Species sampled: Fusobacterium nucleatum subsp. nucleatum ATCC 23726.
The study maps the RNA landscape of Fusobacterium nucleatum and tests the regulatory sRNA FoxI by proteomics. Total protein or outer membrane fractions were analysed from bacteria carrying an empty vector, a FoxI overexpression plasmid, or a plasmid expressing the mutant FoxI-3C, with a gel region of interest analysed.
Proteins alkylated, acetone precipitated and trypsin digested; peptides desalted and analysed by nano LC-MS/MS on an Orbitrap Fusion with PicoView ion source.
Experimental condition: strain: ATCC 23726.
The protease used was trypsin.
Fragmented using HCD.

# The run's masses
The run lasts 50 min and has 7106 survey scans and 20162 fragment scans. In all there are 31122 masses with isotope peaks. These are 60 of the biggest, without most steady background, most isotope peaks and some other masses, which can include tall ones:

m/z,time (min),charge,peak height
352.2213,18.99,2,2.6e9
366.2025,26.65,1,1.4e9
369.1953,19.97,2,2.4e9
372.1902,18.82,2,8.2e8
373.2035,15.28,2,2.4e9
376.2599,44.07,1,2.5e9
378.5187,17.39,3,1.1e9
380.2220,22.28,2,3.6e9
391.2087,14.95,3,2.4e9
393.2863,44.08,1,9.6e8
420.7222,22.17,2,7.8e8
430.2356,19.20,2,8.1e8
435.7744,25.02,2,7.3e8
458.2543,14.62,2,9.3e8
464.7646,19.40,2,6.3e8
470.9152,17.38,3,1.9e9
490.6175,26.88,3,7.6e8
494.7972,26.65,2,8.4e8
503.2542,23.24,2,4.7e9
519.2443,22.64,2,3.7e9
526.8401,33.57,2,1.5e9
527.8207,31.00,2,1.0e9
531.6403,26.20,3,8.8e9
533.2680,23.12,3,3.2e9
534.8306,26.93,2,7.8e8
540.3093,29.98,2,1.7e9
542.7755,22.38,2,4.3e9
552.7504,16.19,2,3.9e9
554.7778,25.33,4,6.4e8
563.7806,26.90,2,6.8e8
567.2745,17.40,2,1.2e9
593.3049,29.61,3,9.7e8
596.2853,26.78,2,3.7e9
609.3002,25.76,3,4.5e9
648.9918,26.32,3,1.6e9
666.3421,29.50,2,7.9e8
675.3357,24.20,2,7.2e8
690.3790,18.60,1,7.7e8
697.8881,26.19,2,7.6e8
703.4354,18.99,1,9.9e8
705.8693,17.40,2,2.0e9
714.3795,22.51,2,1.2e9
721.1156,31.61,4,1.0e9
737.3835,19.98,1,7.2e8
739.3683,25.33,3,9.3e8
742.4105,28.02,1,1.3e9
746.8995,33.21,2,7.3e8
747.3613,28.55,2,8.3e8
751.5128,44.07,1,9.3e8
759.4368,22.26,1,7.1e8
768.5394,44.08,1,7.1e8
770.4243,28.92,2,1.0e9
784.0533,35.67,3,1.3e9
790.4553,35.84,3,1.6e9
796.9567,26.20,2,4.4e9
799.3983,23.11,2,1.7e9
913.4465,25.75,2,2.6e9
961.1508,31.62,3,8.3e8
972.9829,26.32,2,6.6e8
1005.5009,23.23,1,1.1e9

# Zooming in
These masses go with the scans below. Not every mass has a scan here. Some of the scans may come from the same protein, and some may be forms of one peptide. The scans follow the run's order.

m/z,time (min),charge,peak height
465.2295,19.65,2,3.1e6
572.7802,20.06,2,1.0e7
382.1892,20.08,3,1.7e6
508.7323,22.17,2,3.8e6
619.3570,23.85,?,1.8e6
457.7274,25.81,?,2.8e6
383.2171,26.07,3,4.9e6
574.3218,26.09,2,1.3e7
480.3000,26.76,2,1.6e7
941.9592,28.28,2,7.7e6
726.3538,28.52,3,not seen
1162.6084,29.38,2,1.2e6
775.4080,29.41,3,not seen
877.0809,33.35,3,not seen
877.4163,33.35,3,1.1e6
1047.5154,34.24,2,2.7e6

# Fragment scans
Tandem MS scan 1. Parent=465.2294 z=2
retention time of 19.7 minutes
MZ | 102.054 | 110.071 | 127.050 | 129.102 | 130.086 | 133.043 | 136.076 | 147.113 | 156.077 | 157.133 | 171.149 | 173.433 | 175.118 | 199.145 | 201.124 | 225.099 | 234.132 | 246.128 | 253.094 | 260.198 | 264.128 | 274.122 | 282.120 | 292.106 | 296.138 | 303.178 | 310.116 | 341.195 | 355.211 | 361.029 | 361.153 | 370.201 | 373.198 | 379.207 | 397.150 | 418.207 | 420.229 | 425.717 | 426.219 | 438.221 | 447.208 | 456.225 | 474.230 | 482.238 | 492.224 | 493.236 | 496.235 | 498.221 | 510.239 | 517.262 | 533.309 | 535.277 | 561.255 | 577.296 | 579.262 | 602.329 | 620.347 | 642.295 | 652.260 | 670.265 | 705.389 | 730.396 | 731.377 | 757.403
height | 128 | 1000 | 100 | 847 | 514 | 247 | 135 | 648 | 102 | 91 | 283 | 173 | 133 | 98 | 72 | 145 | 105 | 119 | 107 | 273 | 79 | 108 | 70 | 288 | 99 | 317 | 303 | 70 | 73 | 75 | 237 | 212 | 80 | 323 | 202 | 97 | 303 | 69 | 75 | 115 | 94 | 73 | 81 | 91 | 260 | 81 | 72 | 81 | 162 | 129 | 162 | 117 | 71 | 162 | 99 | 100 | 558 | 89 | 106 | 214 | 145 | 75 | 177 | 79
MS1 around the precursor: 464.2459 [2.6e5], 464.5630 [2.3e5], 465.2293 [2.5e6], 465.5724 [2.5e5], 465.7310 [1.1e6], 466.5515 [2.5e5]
Top candidate: GDHSLC(cam)LK
How sure: 99%
Not ruled out: -
Protein: Phosphoribosylformylglycinamidine cyclo-ligase (purM, D5RA28)
Interpreted peaks: imm. H 110.071 | y_1-H2O 129.102 | y_1-NH3 130.086 | imm. C(cam) 133.043 | y_1 147.113 | SL internal 201.124 | HS internal 225.099 | LC(cam)-CO internal 246.128 | DH internal 253.094 | y_2 260.198 | LC(cam) internal 274.122 | a_3 282.120 | b_3-H2O 292.106 | b_3 310.116 | SLC(cam) internal 361.153 | y_6-H2O^2 370.201 | y_6^2 379.207 | b_4 397.150 | y_3 420.229 | parent-H2O^2 456.225 | a_5 482.238 | b_5-H2O 492.224 | b_5 510.239 | y_4 533.309 | y_5-H2O 602.329 | y_5 620.347 | b_6-H2O 652.260 | b_6 670.265 | y_6 757.403

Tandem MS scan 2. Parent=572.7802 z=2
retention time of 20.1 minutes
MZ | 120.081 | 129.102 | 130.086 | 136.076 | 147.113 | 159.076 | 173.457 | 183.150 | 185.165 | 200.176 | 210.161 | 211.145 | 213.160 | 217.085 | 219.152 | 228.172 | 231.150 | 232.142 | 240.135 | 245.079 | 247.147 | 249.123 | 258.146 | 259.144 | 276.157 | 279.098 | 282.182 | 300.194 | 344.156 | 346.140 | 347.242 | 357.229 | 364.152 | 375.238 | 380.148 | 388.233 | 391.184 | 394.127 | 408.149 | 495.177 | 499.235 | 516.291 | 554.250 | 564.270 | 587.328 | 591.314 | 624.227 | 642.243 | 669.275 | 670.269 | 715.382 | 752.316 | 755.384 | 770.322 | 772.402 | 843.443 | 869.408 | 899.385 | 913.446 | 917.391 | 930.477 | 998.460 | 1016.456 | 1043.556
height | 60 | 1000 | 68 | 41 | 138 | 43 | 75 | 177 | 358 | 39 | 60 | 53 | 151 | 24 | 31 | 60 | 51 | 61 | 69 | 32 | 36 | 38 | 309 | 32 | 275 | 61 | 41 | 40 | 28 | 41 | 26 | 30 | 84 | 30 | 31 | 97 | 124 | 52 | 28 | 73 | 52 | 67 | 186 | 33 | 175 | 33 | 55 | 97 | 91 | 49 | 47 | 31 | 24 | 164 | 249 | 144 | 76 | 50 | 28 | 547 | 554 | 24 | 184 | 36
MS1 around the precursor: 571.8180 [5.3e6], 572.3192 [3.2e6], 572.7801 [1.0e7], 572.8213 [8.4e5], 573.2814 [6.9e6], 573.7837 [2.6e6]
Top candidate: KVFTDYDEK
How sure: 99%
Not ruled out: -
Protein: Phosphoribosylformylglycinamidine cyclo-ligase (purM, D5RA28)
Interpreted peaks: imm. F 120.081 | y_1-H2O 129.102 | y_1-NH3 130.086 | imm. Y 136.076 | y_1 147.113 | a_2 200.176 | b_2-H2O 210.161 | b_2-NH3 211.145 | b_2 228.172 | y_2-H2O 258.146 | y_2 276.157 | FTD-H2O internal 346.140 | a_3 347.242 | b_3-H2O 357.229 | FTD internal 364.152 | b_3 375.238 | TDY internal 380.148 | y_3 391.184 | DYD internal 394.127 | TDYD internal 495.177 | y_4 554.250 | parent-NH3^2 564.270 | b_5 591.314 | y_5 669.275 | y_6-H2O 752.316 | y_6 770.322 | b_7 869.408 | y_7-H2O 899.385 | y_7 917.391 | b_8 998.460 | y_8 1016.456

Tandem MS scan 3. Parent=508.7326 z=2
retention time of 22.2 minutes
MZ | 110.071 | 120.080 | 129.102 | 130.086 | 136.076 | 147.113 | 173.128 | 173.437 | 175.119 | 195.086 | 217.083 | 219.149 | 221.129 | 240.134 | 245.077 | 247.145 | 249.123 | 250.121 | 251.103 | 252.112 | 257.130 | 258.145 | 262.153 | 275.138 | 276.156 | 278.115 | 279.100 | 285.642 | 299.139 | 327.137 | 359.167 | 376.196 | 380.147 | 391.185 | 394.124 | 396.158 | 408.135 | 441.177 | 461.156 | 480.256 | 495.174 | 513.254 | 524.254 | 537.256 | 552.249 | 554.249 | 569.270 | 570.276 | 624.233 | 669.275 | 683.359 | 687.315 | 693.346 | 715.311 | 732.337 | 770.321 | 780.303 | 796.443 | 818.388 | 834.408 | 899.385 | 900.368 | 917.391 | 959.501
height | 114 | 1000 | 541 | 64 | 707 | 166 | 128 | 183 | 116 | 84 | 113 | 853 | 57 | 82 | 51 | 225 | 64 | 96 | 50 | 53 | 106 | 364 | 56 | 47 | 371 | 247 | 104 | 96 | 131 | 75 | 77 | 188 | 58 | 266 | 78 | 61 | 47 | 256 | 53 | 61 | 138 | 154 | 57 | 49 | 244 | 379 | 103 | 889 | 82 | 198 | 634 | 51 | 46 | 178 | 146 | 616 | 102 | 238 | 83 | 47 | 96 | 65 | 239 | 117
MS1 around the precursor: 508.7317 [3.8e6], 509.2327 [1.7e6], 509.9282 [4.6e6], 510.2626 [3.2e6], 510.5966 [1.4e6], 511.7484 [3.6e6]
Compared with scan 2, the neutral mass is about 128.10 Da lighter. Recurring here: scan 2's y_1, y_2, y_3, y_4, y_5, y_6 and y_7. Moved by the same mass: scan 2's b_3 to 247.145 (b_2 here).
Top candidate: VFTDYDEK
How sure: 99%
Not ruled out: -
Protein: Phosphoribosylformylglycinamidine cyclo-ligase (purM, D5RA28)
Interpreted peaks: imm. F 120.080 | y_1-H2O 129.102 | y_1-NH3 130.086 | imm. Y 136.076 | y_1 147.113 | TD internal 217.083 | a_2 219.149 | FT-CO internal 221.129 | DE internal 245.077 | b_2 247.145 | FT internal 249.123 | DY-CO internal 251.103 | y_2-H2O 258.145 | y_2 276.156 | DY internal 279.100 | TDY internal 380.147 | y_3 391.185 | DYD internal 394.124 | TDYD internal 495.174 | y_4 554.249 | y_5 669.275 | y_6 770.321 | y_7-H2O 899.385 | y_7-NH3 900.368 | y_7 917.391

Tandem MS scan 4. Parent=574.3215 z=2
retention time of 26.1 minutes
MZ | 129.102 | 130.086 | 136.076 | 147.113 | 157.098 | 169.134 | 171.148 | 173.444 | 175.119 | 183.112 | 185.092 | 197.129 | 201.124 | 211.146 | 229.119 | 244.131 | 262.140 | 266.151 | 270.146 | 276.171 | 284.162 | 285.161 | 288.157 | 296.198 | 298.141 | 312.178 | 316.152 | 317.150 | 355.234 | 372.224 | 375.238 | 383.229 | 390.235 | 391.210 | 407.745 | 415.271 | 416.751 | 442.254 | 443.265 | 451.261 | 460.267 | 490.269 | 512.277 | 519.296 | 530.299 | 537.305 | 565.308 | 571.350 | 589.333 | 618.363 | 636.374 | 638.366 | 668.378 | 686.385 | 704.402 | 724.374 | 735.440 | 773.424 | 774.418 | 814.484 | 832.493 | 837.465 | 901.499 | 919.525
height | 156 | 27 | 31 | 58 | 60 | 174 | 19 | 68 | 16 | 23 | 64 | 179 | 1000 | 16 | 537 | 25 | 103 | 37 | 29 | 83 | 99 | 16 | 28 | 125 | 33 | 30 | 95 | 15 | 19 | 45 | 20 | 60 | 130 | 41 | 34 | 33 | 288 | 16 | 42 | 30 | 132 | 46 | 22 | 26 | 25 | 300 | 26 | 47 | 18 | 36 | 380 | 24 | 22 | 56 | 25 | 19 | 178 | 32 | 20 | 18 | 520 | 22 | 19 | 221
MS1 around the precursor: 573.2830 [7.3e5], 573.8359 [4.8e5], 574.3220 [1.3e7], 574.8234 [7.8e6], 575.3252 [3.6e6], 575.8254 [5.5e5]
Top candidate: DLSPVVFKDK
How sure: 99%
Not ruled out: -
Protein: Phosphoribosylformylglycinamidine cyclo-ligase (purM, D5RA28)
Interpreted peaks: y_1-H2O 129.102 | y_1-NH3 130.086 | y_1 147.113 | SP-CO internal 157.098 | PV-CO internal 169.134 | SP internal 185.092 | PV internal 197.129 | a_2 201.124 | b_2 229.119 | y_2-H2O 244.131 | y_2 262.140 | SPV-H2O internal 266.151 | FK internal 276.171 | SPV internal 284.162 | a_3 288.157 | PVV internal 296.198 | b_3-H2O 298.141 | b_3 316.152 | y_3-H2O 372.224 | VFK internal 375.238 | SPVV internal 383.229 | y_3 390.235 | y_7-H2O^2 407.745 | y_7^2 416.751 | PVVF internal 443.265 | y_8-H2O^2 451.261 | y_8^2 460.267 | VFKD internal 490.269 | b_5 512.277 | y_4-H2O 519.296 | y_4 537.305 | y_5-H2O 618.363 | y_5 636.374 | PVVFKD internal 686.385 | y_6 735.440 | y_7-H2O 814.484 | y_7 832.493 | y_8 919.525

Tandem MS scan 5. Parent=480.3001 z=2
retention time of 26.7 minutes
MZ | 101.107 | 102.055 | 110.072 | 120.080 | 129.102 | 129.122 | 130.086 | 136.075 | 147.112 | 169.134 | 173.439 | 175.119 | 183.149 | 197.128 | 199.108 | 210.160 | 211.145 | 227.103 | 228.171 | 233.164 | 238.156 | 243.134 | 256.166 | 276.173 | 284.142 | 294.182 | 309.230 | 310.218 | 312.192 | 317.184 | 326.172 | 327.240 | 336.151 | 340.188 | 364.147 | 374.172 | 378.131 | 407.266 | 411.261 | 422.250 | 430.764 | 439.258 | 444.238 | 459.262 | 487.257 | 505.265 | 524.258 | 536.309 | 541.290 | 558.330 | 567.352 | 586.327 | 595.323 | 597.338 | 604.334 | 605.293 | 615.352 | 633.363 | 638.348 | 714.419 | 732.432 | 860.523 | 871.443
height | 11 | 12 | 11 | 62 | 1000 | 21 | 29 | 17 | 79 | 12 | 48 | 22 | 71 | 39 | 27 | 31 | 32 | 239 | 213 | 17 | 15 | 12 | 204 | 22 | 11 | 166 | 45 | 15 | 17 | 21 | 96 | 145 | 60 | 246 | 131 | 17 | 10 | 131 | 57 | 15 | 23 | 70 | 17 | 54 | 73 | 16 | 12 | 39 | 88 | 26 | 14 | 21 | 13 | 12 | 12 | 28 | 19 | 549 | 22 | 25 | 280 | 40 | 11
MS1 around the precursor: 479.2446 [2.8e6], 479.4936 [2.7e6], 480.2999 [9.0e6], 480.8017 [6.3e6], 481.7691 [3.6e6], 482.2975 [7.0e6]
Top candidate: VKVPEIFK
How sure: 99%
Not ruled out: -
Protein: Phosphoribosylformylglycinamidine cyclo-ligase (purM, D5RA28)
Interpreted peaks: imm. K 101.107 | imm. E 102.055 | imm. F 120.080 | y_1-H2O 129.102 | y_1-NH3 130.086 | y_1 147.112 | VP-CO internal 169.134 | VP internal 197.128 | PE-CO internal 199.108 | b_2-H2O 210.160 | b_2-NH3 211.145 | PE internal 227.103 | b_2 228.171 | EI internal 243.134 | y_2-H2O 276.173 | y_2 294.182 | b_3-H2O 309.230 | y_5^2 317.184 | VPE internal 326.172 | b_3 327.240 | PEI internal 340.188 | y_3 407.266 | y_7-NH3^2 422.250 | y_7^2 430.764 | VPEI internal 439.258 | PEIF internal 487.257 | y_4 536.309 | y_5-H2O 615.352 | y_5 633.363 | y_6-H2O 714.419 | y_6 732.432 | y_7 860.523

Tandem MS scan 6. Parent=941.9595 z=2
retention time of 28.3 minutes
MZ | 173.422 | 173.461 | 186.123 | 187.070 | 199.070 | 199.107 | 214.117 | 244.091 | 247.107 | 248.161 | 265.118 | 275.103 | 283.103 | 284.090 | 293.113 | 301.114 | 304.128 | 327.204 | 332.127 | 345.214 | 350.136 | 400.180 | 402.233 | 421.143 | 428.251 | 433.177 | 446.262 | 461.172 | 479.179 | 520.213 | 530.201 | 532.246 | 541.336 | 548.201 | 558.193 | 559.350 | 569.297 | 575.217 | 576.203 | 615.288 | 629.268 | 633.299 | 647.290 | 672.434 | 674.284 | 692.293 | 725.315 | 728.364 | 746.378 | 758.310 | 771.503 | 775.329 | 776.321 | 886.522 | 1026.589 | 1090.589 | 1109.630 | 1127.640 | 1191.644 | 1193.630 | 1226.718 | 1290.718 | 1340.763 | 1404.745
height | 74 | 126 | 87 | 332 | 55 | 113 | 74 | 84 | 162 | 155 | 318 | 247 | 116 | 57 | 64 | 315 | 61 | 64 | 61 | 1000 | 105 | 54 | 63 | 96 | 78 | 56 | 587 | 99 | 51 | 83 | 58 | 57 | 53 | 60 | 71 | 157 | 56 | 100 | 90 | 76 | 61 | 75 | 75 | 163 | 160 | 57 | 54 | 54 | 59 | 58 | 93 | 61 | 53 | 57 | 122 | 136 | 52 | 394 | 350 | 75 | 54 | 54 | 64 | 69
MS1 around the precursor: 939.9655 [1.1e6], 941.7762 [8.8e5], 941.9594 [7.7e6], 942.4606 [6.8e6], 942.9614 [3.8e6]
Top candidate: EYGENVTM(ox)GDVLLTPTK
How sure: 99%
Not ruled out: -
Protein: Phosphoribosylformylglycinamidine cyclo-ligase (purM, D5RA28)
Interpreted peaks: GE internal 187.070 | TP internal 199.107 | y_2 248.161 | a_2 265.118 | b_2-H2O 275.103 | GEN-H2O internal 283.103 | b_2 293.113 | GEN internal 301.114 | y_3-H2O 327.204 | b_3-H2O 332.127 | y_3 345.214 | b_3 350.136 | TM(ox)GD internal 421.143 | y_4-H2O 428.251 | y_4 446.262 | b_4-H2O 461.172 | b_4 479.179 | y_5-H2O 541.336 | y_5 559.350 | b_5-H2O 575.217 | b_5-NH3 576.203 | y_6 672.434 | b_6-H2O 674.284 | b_6 692.293 | y_7 771.503 | b_7-H2O 775.329 | b_7-NH3 776.321 | y_8 886.522 | y_10-CH4SO 1026.589 | y_10 1090.589 | y_11-CH4SO 1127.640 | y_11 1191.644 | y_12 1290.718 | y_13 1404.745

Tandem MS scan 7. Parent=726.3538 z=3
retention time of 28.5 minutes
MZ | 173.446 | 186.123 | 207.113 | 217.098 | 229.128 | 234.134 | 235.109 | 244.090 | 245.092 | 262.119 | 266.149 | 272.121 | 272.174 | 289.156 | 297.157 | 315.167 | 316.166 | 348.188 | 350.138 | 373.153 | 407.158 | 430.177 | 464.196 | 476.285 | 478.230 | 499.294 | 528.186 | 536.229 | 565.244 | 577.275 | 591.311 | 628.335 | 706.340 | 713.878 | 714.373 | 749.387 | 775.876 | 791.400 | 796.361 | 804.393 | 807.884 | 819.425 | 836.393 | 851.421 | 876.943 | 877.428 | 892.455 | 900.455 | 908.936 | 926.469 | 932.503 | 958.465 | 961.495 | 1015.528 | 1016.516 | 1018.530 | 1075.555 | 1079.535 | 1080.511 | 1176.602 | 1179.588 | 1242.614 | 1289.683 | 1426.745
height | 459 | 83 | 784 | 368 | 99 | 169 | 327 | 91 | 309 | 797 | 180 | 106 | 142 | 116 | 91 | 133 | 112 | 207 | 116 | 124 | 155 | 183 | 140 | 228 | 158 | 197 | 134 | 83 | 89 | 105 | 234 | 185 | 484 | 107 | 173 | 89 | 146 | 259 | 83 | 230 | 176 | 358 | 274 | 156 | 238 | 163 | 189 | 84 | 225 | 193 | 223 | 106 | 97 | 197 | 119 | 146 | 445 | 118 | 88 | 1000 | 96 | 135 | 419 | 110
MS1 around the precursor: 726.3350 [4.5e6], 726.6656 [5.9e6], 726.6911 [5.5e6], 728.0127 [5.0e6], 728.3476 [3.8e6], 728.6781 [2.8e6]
Top candidate: FNVN(deam)GM(ox)AHITGGGLYENLPR
How sure: 90%
Not ruled out: -
Protein: Phosphoribosylformylglycinamidine cyclo-ligase (purM, D5RA28)
Interpreted peaks: b_2-NH3 245.092 | b_2 262.119 | y_2 272.174 | YEN internal 407.158 | y_4 499.294 | y_5 628.335 | y_13^2 713.878 | y_14^2 749.387 | y_6 791.400 | y_16-CH4SO^2 819.425 | y_16^2 851.421 | y_17^2 908.936 | y_18-CH4SO^2 926.469 | y_18^2 958.465 | y_8 961.495 | y_9 1018.530 | y_10 1075.555 | y_11 1176.602 | y_12 1289.683 | y_13 1426.745

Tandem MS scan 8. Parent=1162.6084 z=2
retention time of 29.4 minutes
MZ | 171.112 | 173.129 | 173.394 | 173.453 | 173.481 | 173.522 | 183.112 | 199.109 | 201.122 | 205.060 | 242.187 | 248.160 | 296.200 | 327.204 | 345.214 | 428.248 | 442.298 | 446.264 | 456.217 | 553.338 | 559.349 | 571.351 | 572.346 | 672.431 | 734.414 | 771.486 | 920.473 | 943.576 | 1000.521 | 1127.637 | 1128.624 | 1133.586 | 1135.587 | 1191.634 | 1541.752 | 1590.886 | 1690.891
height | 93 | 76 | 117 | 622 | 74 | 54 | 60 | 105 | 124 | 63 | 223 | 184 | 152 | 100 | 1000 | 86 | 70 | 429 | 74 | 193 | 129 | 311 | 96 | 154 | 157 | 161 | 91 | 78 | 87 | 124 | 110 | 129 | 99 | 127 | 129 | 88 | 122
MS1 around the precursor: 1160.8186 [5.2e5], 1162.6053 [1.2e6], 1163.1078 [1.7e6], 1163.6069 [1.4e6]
Compared with scan 6, this peptide measures about 441.30 Da heavier. Shared peaks include that scan's y_2, y_3, y_4, y_5, y_6, y_7 and y_11. Shifted by that mass: that scan's b_2 to 734.414 (b_6 here), b_4 to 920.473 (b_8 here), b_6 to 1133.586 (b_10 here).
Top candidate: ISLKEYGENVTM(ox)GDVLLTPTK
How sure: 99%
Not ruled out: -
Protein: Phosphoribosylformylglycinamidine cyclo-ligase (purM, D5RA28)
Interpreted peaks: TP-CO internal 171.112 | a_2 173.129 | b_2-H2O 183.112 | TP internal 199.109 | b_2 201.122 | LK internal 242.187 | y_2 248.160 | b_3-H2O 296.200 | y_3-H2O 327.204 | y_3 345.214 | y_4-H2O 428.248 | b_4 442.298 | y_4 446.264 | b_5-H2O 553.338 | y_5 559.349 | b_5 571.351 | y_6 672.431 | b_6 734.414 | y_7 771.486 | b_8 920.473 | y_11-CH4SO 1127.637 | b_10 1133.586 | y_11 1191.634

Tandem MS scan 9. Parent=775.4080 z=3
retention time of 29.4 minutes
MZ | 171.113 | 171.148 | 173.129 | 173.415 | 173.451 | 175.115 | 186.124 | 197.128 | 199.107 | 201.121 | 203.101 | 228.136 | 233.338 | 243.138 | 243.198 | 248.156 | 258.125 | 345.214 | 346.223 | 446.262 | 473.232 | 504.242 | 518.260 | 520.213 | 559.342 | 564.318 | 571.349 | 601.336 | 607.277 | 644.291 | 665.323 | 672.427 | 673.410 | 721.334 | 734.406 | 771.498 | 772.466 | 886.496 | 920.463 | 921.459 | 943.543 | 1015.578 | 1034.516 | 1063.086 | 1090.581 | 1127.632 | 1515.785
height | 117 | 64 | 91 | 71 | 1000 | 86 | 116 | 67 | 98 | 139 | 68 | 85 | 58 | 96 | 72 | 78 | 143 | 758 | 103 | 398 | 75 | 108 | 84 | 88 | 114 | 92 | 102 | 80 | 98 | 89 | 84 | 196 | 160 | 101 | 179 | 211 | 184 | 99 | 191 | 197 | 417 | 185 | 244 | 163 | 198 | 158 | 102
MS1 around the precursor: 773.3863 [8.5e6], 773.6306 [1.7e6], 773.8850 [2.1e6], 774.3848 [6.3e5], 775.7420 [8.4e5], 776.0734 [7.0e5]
Same neutral mass as scan 8, at another charge and at about the same time. The peaks in common include that scan's b_6, b_8, y_2, y_3, y_4, y_5, y_6 and y_7.
Top candidate: ISLKEYGENVTM(ox)GDVLLTPTK
How sure: 99%
Not ruled out: -
Protein: Phosphoribosylformylglycinamidine cyclo-ligase (purM, D5RA28)
Interpreted peaks: TP-CO internal 171.113 | a_2 173.129 | TP internal 199.107 | b_2 201.121 | y_2 248.156 | y_3 345.214 | y_4 446.262 | y_5 559.342 | b_5 571.349 | y_6 672.427 | b_6 734.406 | y_7 771.498 | b_8 920.463 | b_8 13C 921.459 | y_9 943.543 | b_9 1034.516 | y_10 1090.581 | y_11-CH4SO 1127.632 | y_14-H2O 1515.785

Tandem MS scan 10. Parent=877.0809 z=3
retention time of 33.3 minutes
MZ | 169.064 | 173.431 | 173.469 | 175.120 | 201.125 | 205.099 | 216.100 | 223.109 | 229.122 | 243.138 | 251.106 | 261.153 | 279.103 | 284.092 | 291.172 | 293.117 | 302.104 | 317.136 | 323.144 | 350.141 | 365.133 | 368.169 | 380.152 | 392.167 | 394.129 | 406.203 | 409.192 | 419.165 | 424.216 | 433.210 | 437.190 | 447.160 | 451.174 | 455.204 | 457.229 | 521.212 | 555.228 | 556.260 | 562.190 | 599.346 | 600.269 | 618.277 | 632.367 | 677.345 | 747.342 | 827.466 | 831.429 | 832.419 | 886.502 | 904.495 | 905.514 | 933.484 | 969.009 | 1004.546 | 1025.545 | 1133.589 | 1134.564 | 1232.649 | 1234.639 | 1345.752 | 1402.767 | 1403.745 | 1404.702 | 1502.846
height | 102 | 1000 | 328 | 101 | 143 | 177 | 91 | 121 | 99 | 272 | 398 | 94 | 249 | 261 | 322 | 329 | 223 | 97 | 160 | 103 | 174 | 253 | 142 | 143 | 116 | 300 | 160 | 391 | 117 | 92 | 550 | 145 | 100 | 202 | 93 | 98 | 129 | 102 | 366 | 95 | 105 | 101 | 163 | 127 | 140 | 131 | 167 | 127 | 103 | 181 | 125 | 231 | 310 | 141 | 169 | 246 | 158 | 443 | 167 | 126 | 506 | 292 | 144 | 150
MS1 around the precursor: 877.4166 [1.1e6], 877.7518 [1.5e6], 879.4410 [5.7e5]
Top candidate: EGDYDIAGFC(cam)VGIVEKEDLIDGSK
How sure: 90%
Not ruled out: -
Protein: Phosphoribosylformylglycinamidine cyclo-ligase (purM, D5RA28)
Interpreted peaks: b_2-H2O 169.064 | b_3-H2O 284.092 | y_3 291.172 | b_3 302.104 | C(cam)VG internal 317.136 | GFC(cam) internal 365.133 | DYD internal 394.129 | y_4 406.203 | b_4-H2O 447.160 | b_5-H2O 562.190 | y_6 632.367 | y_15^2 831.429 | y_17^2 933.484 | y_18^2 969.009 | y_9 1004.546 | y_19^2 1025.545 | y_10 1133.589 | y_11 1232.649 | y_12 1345.752 | y_13 1402.767

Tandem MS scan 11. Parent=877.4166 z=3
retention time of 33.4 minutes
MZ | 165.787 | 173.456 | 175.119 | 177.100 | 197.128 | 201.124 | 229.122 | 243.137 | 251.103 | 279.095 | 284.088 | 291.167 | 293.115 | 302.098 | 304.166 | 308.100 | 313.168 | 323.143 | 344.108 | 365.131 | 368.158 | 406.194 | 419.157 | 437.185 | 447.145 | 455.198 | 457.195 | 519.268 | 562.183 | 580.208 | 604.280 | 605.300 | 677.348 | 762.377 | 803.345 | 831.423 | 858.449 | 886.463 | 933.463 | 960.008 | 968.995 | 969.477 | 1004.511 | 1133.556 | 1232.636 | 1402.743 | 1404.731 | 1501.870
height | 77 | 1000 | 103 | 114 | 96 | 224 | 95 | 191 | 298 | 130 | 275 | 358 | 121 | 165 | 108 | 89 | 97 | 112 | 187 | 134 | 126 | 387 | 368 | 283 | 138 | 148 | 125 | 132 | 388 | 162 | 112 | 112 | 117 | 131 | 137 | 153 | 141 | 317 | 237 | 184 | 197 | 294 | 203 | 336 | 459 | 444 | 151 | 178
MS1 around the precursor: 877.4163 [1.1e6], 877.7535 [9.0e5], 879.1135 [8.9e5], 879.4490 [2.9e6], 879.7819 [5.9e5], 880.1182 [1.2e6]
Top candidate: EGDYDIAGFC(cam)VGIVEKEDLIDGSK isolated at M+1
How sure: 90%
Not ruled out: -
Protein: Phosphoribosylformylglycinamidine cyclo-ligase (purM, D5RA28)
Interpreted peaks: b_3-H2O 284.088 | y_3 291.167 | b_3 302.098 | y_4 406.194 | b_4-H2O 447.145 | y_5 519.268 | b_5-H2O 562.183 | y_15^2 831.423 | y_17^2 933.463 | y_18^2 968.995 | y_9 1004.511 | y_10 1133.556 | y_11 1232.636 | y_13 1402.743

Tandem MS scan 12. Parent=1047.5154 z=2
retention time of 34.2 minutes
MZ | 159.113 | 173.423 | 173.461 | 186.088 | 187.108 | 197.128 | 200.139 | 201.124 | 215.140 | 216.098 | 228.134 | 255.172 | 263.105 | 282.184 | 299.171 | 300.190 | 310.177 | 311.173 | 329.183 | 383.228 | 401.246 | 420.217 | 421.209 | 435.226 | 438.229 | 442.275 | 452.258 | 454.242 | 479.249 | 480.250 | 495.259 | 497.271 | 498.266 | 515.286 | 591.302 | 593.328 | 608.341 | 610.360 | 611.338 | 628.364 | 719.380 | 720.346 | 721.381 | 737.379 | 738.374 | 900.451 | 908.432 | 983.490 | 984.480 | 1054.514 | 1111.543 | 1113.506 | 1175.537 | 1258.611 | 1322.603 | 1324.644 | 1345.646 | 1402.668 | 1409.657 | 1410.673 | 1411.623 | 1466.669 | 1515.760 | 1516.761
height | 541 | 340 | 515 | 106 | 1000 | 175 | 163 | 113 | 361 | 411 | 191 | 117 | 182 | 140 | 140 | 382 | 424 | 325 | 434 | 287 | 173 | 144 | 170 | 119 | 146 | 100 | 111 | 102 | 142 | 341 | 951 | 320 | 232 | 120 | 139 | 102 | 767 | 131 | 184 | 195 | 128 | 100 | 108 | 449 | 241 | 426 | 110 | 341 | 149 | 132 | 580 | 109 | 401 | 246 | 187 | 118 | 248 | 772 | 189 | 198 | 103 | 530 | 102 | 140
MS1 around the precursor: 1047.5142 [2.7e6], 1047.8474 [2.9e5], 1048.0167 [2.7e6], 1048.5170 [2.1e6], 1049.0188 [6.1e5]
Top candidate: SVLTNLGSFGAM(ox)YELGQYK
How sure: 99%
Not ruled out: -
Protein: Phosphoribosylformylglycinamidine cyclo-ligase (purM, D5RA28)
Interpreted peaks: a_2 159.113 | GQ internal 186.088 | b_2 187.108 | LT-H2O internal 197.128 | NL-CO internal 200.139 | LT internal 215.140 | TN internal 216.098 | NL internal 228.134 | b_3-H2O 282.184 | LGQ internal 299.171 | b_3 300.190 | y_2 310.177 | LTN-H2O internal 311.173 | LTN internal 329.183 | b_4-H2O 383.228 | b_4 401.246 | y_3-NH3 421.209 | y_3 438.229 | y_4 495.259 | b_5-H2O 497.271 | b_5 515.286 | y_5 608.341 | b_6-H2O 610.360 | b_6-NH3 611.338 | b_6 628.364 | y_6-H2O 719.380 | y_6-NH3 720.346 | y_6 737.379 | y_7 900.451 | y_8-CH4SO 983.490 | y_10-CH4SO 1111.543 | y_10 1175.537 | y_11-CH4SO 1258.611 | y_11 1322.603 | y_12-CH4SO 1345.646 | y_13-CH4SO 1402.668 | y_12 1409.657 | y_13 1466.669

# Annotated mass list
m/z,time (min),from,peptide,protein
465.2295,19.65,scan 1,GDHSLC(cam)LK,purM
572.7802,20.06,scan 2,KVFTDYDEK,purM
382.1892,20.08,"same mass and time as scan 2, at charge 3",KVFTDYDEK,purM
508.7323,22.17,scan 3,VFTDYDEK,purM
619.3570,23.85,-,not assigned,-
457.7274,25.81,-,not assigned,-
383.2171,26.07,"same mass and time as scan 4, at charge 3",DLSPVVFKDK,purM
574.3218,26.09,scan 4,DLSPVVFKDK,purM
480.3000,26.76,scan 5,VKVPEIFK,purM
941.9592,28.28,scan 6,EYGENVTM(ox)GDVLLTPTK,purM
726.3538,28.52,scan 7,FNVN(deam)GM(ox)AHITGGGLYENLPR,purM
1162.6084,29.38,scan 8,ISLKEYGENVTM(ox)GDVLLTPTK,purM
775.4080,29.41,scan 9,ISLKEYGENVTM(ox)GDVLLTPTK,purM
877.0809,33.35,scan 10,EGDYDIAGFC(cam)VGIVEKEDLIDGSK,purM
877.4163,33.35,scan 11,EGDYDIAGFC(cam)VGIVEKEDLIDGSK isolated at M+1,purM
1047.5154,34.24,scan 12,SVLTNLGSFGAM(ox)YELGQYK,purM

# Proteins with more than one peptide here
- Scans 1, 2, 3, 4, 5, 6, 7, 8, 9, 10, 11 and 12: 10 peptides of Phosphoribosylformylglycinamidine cyclo-ligase (purM, D5RA28). These scans cover residues 33-51, 146-169, 194-223, 236-255, 260-277 and 332-339 of its 339 residues.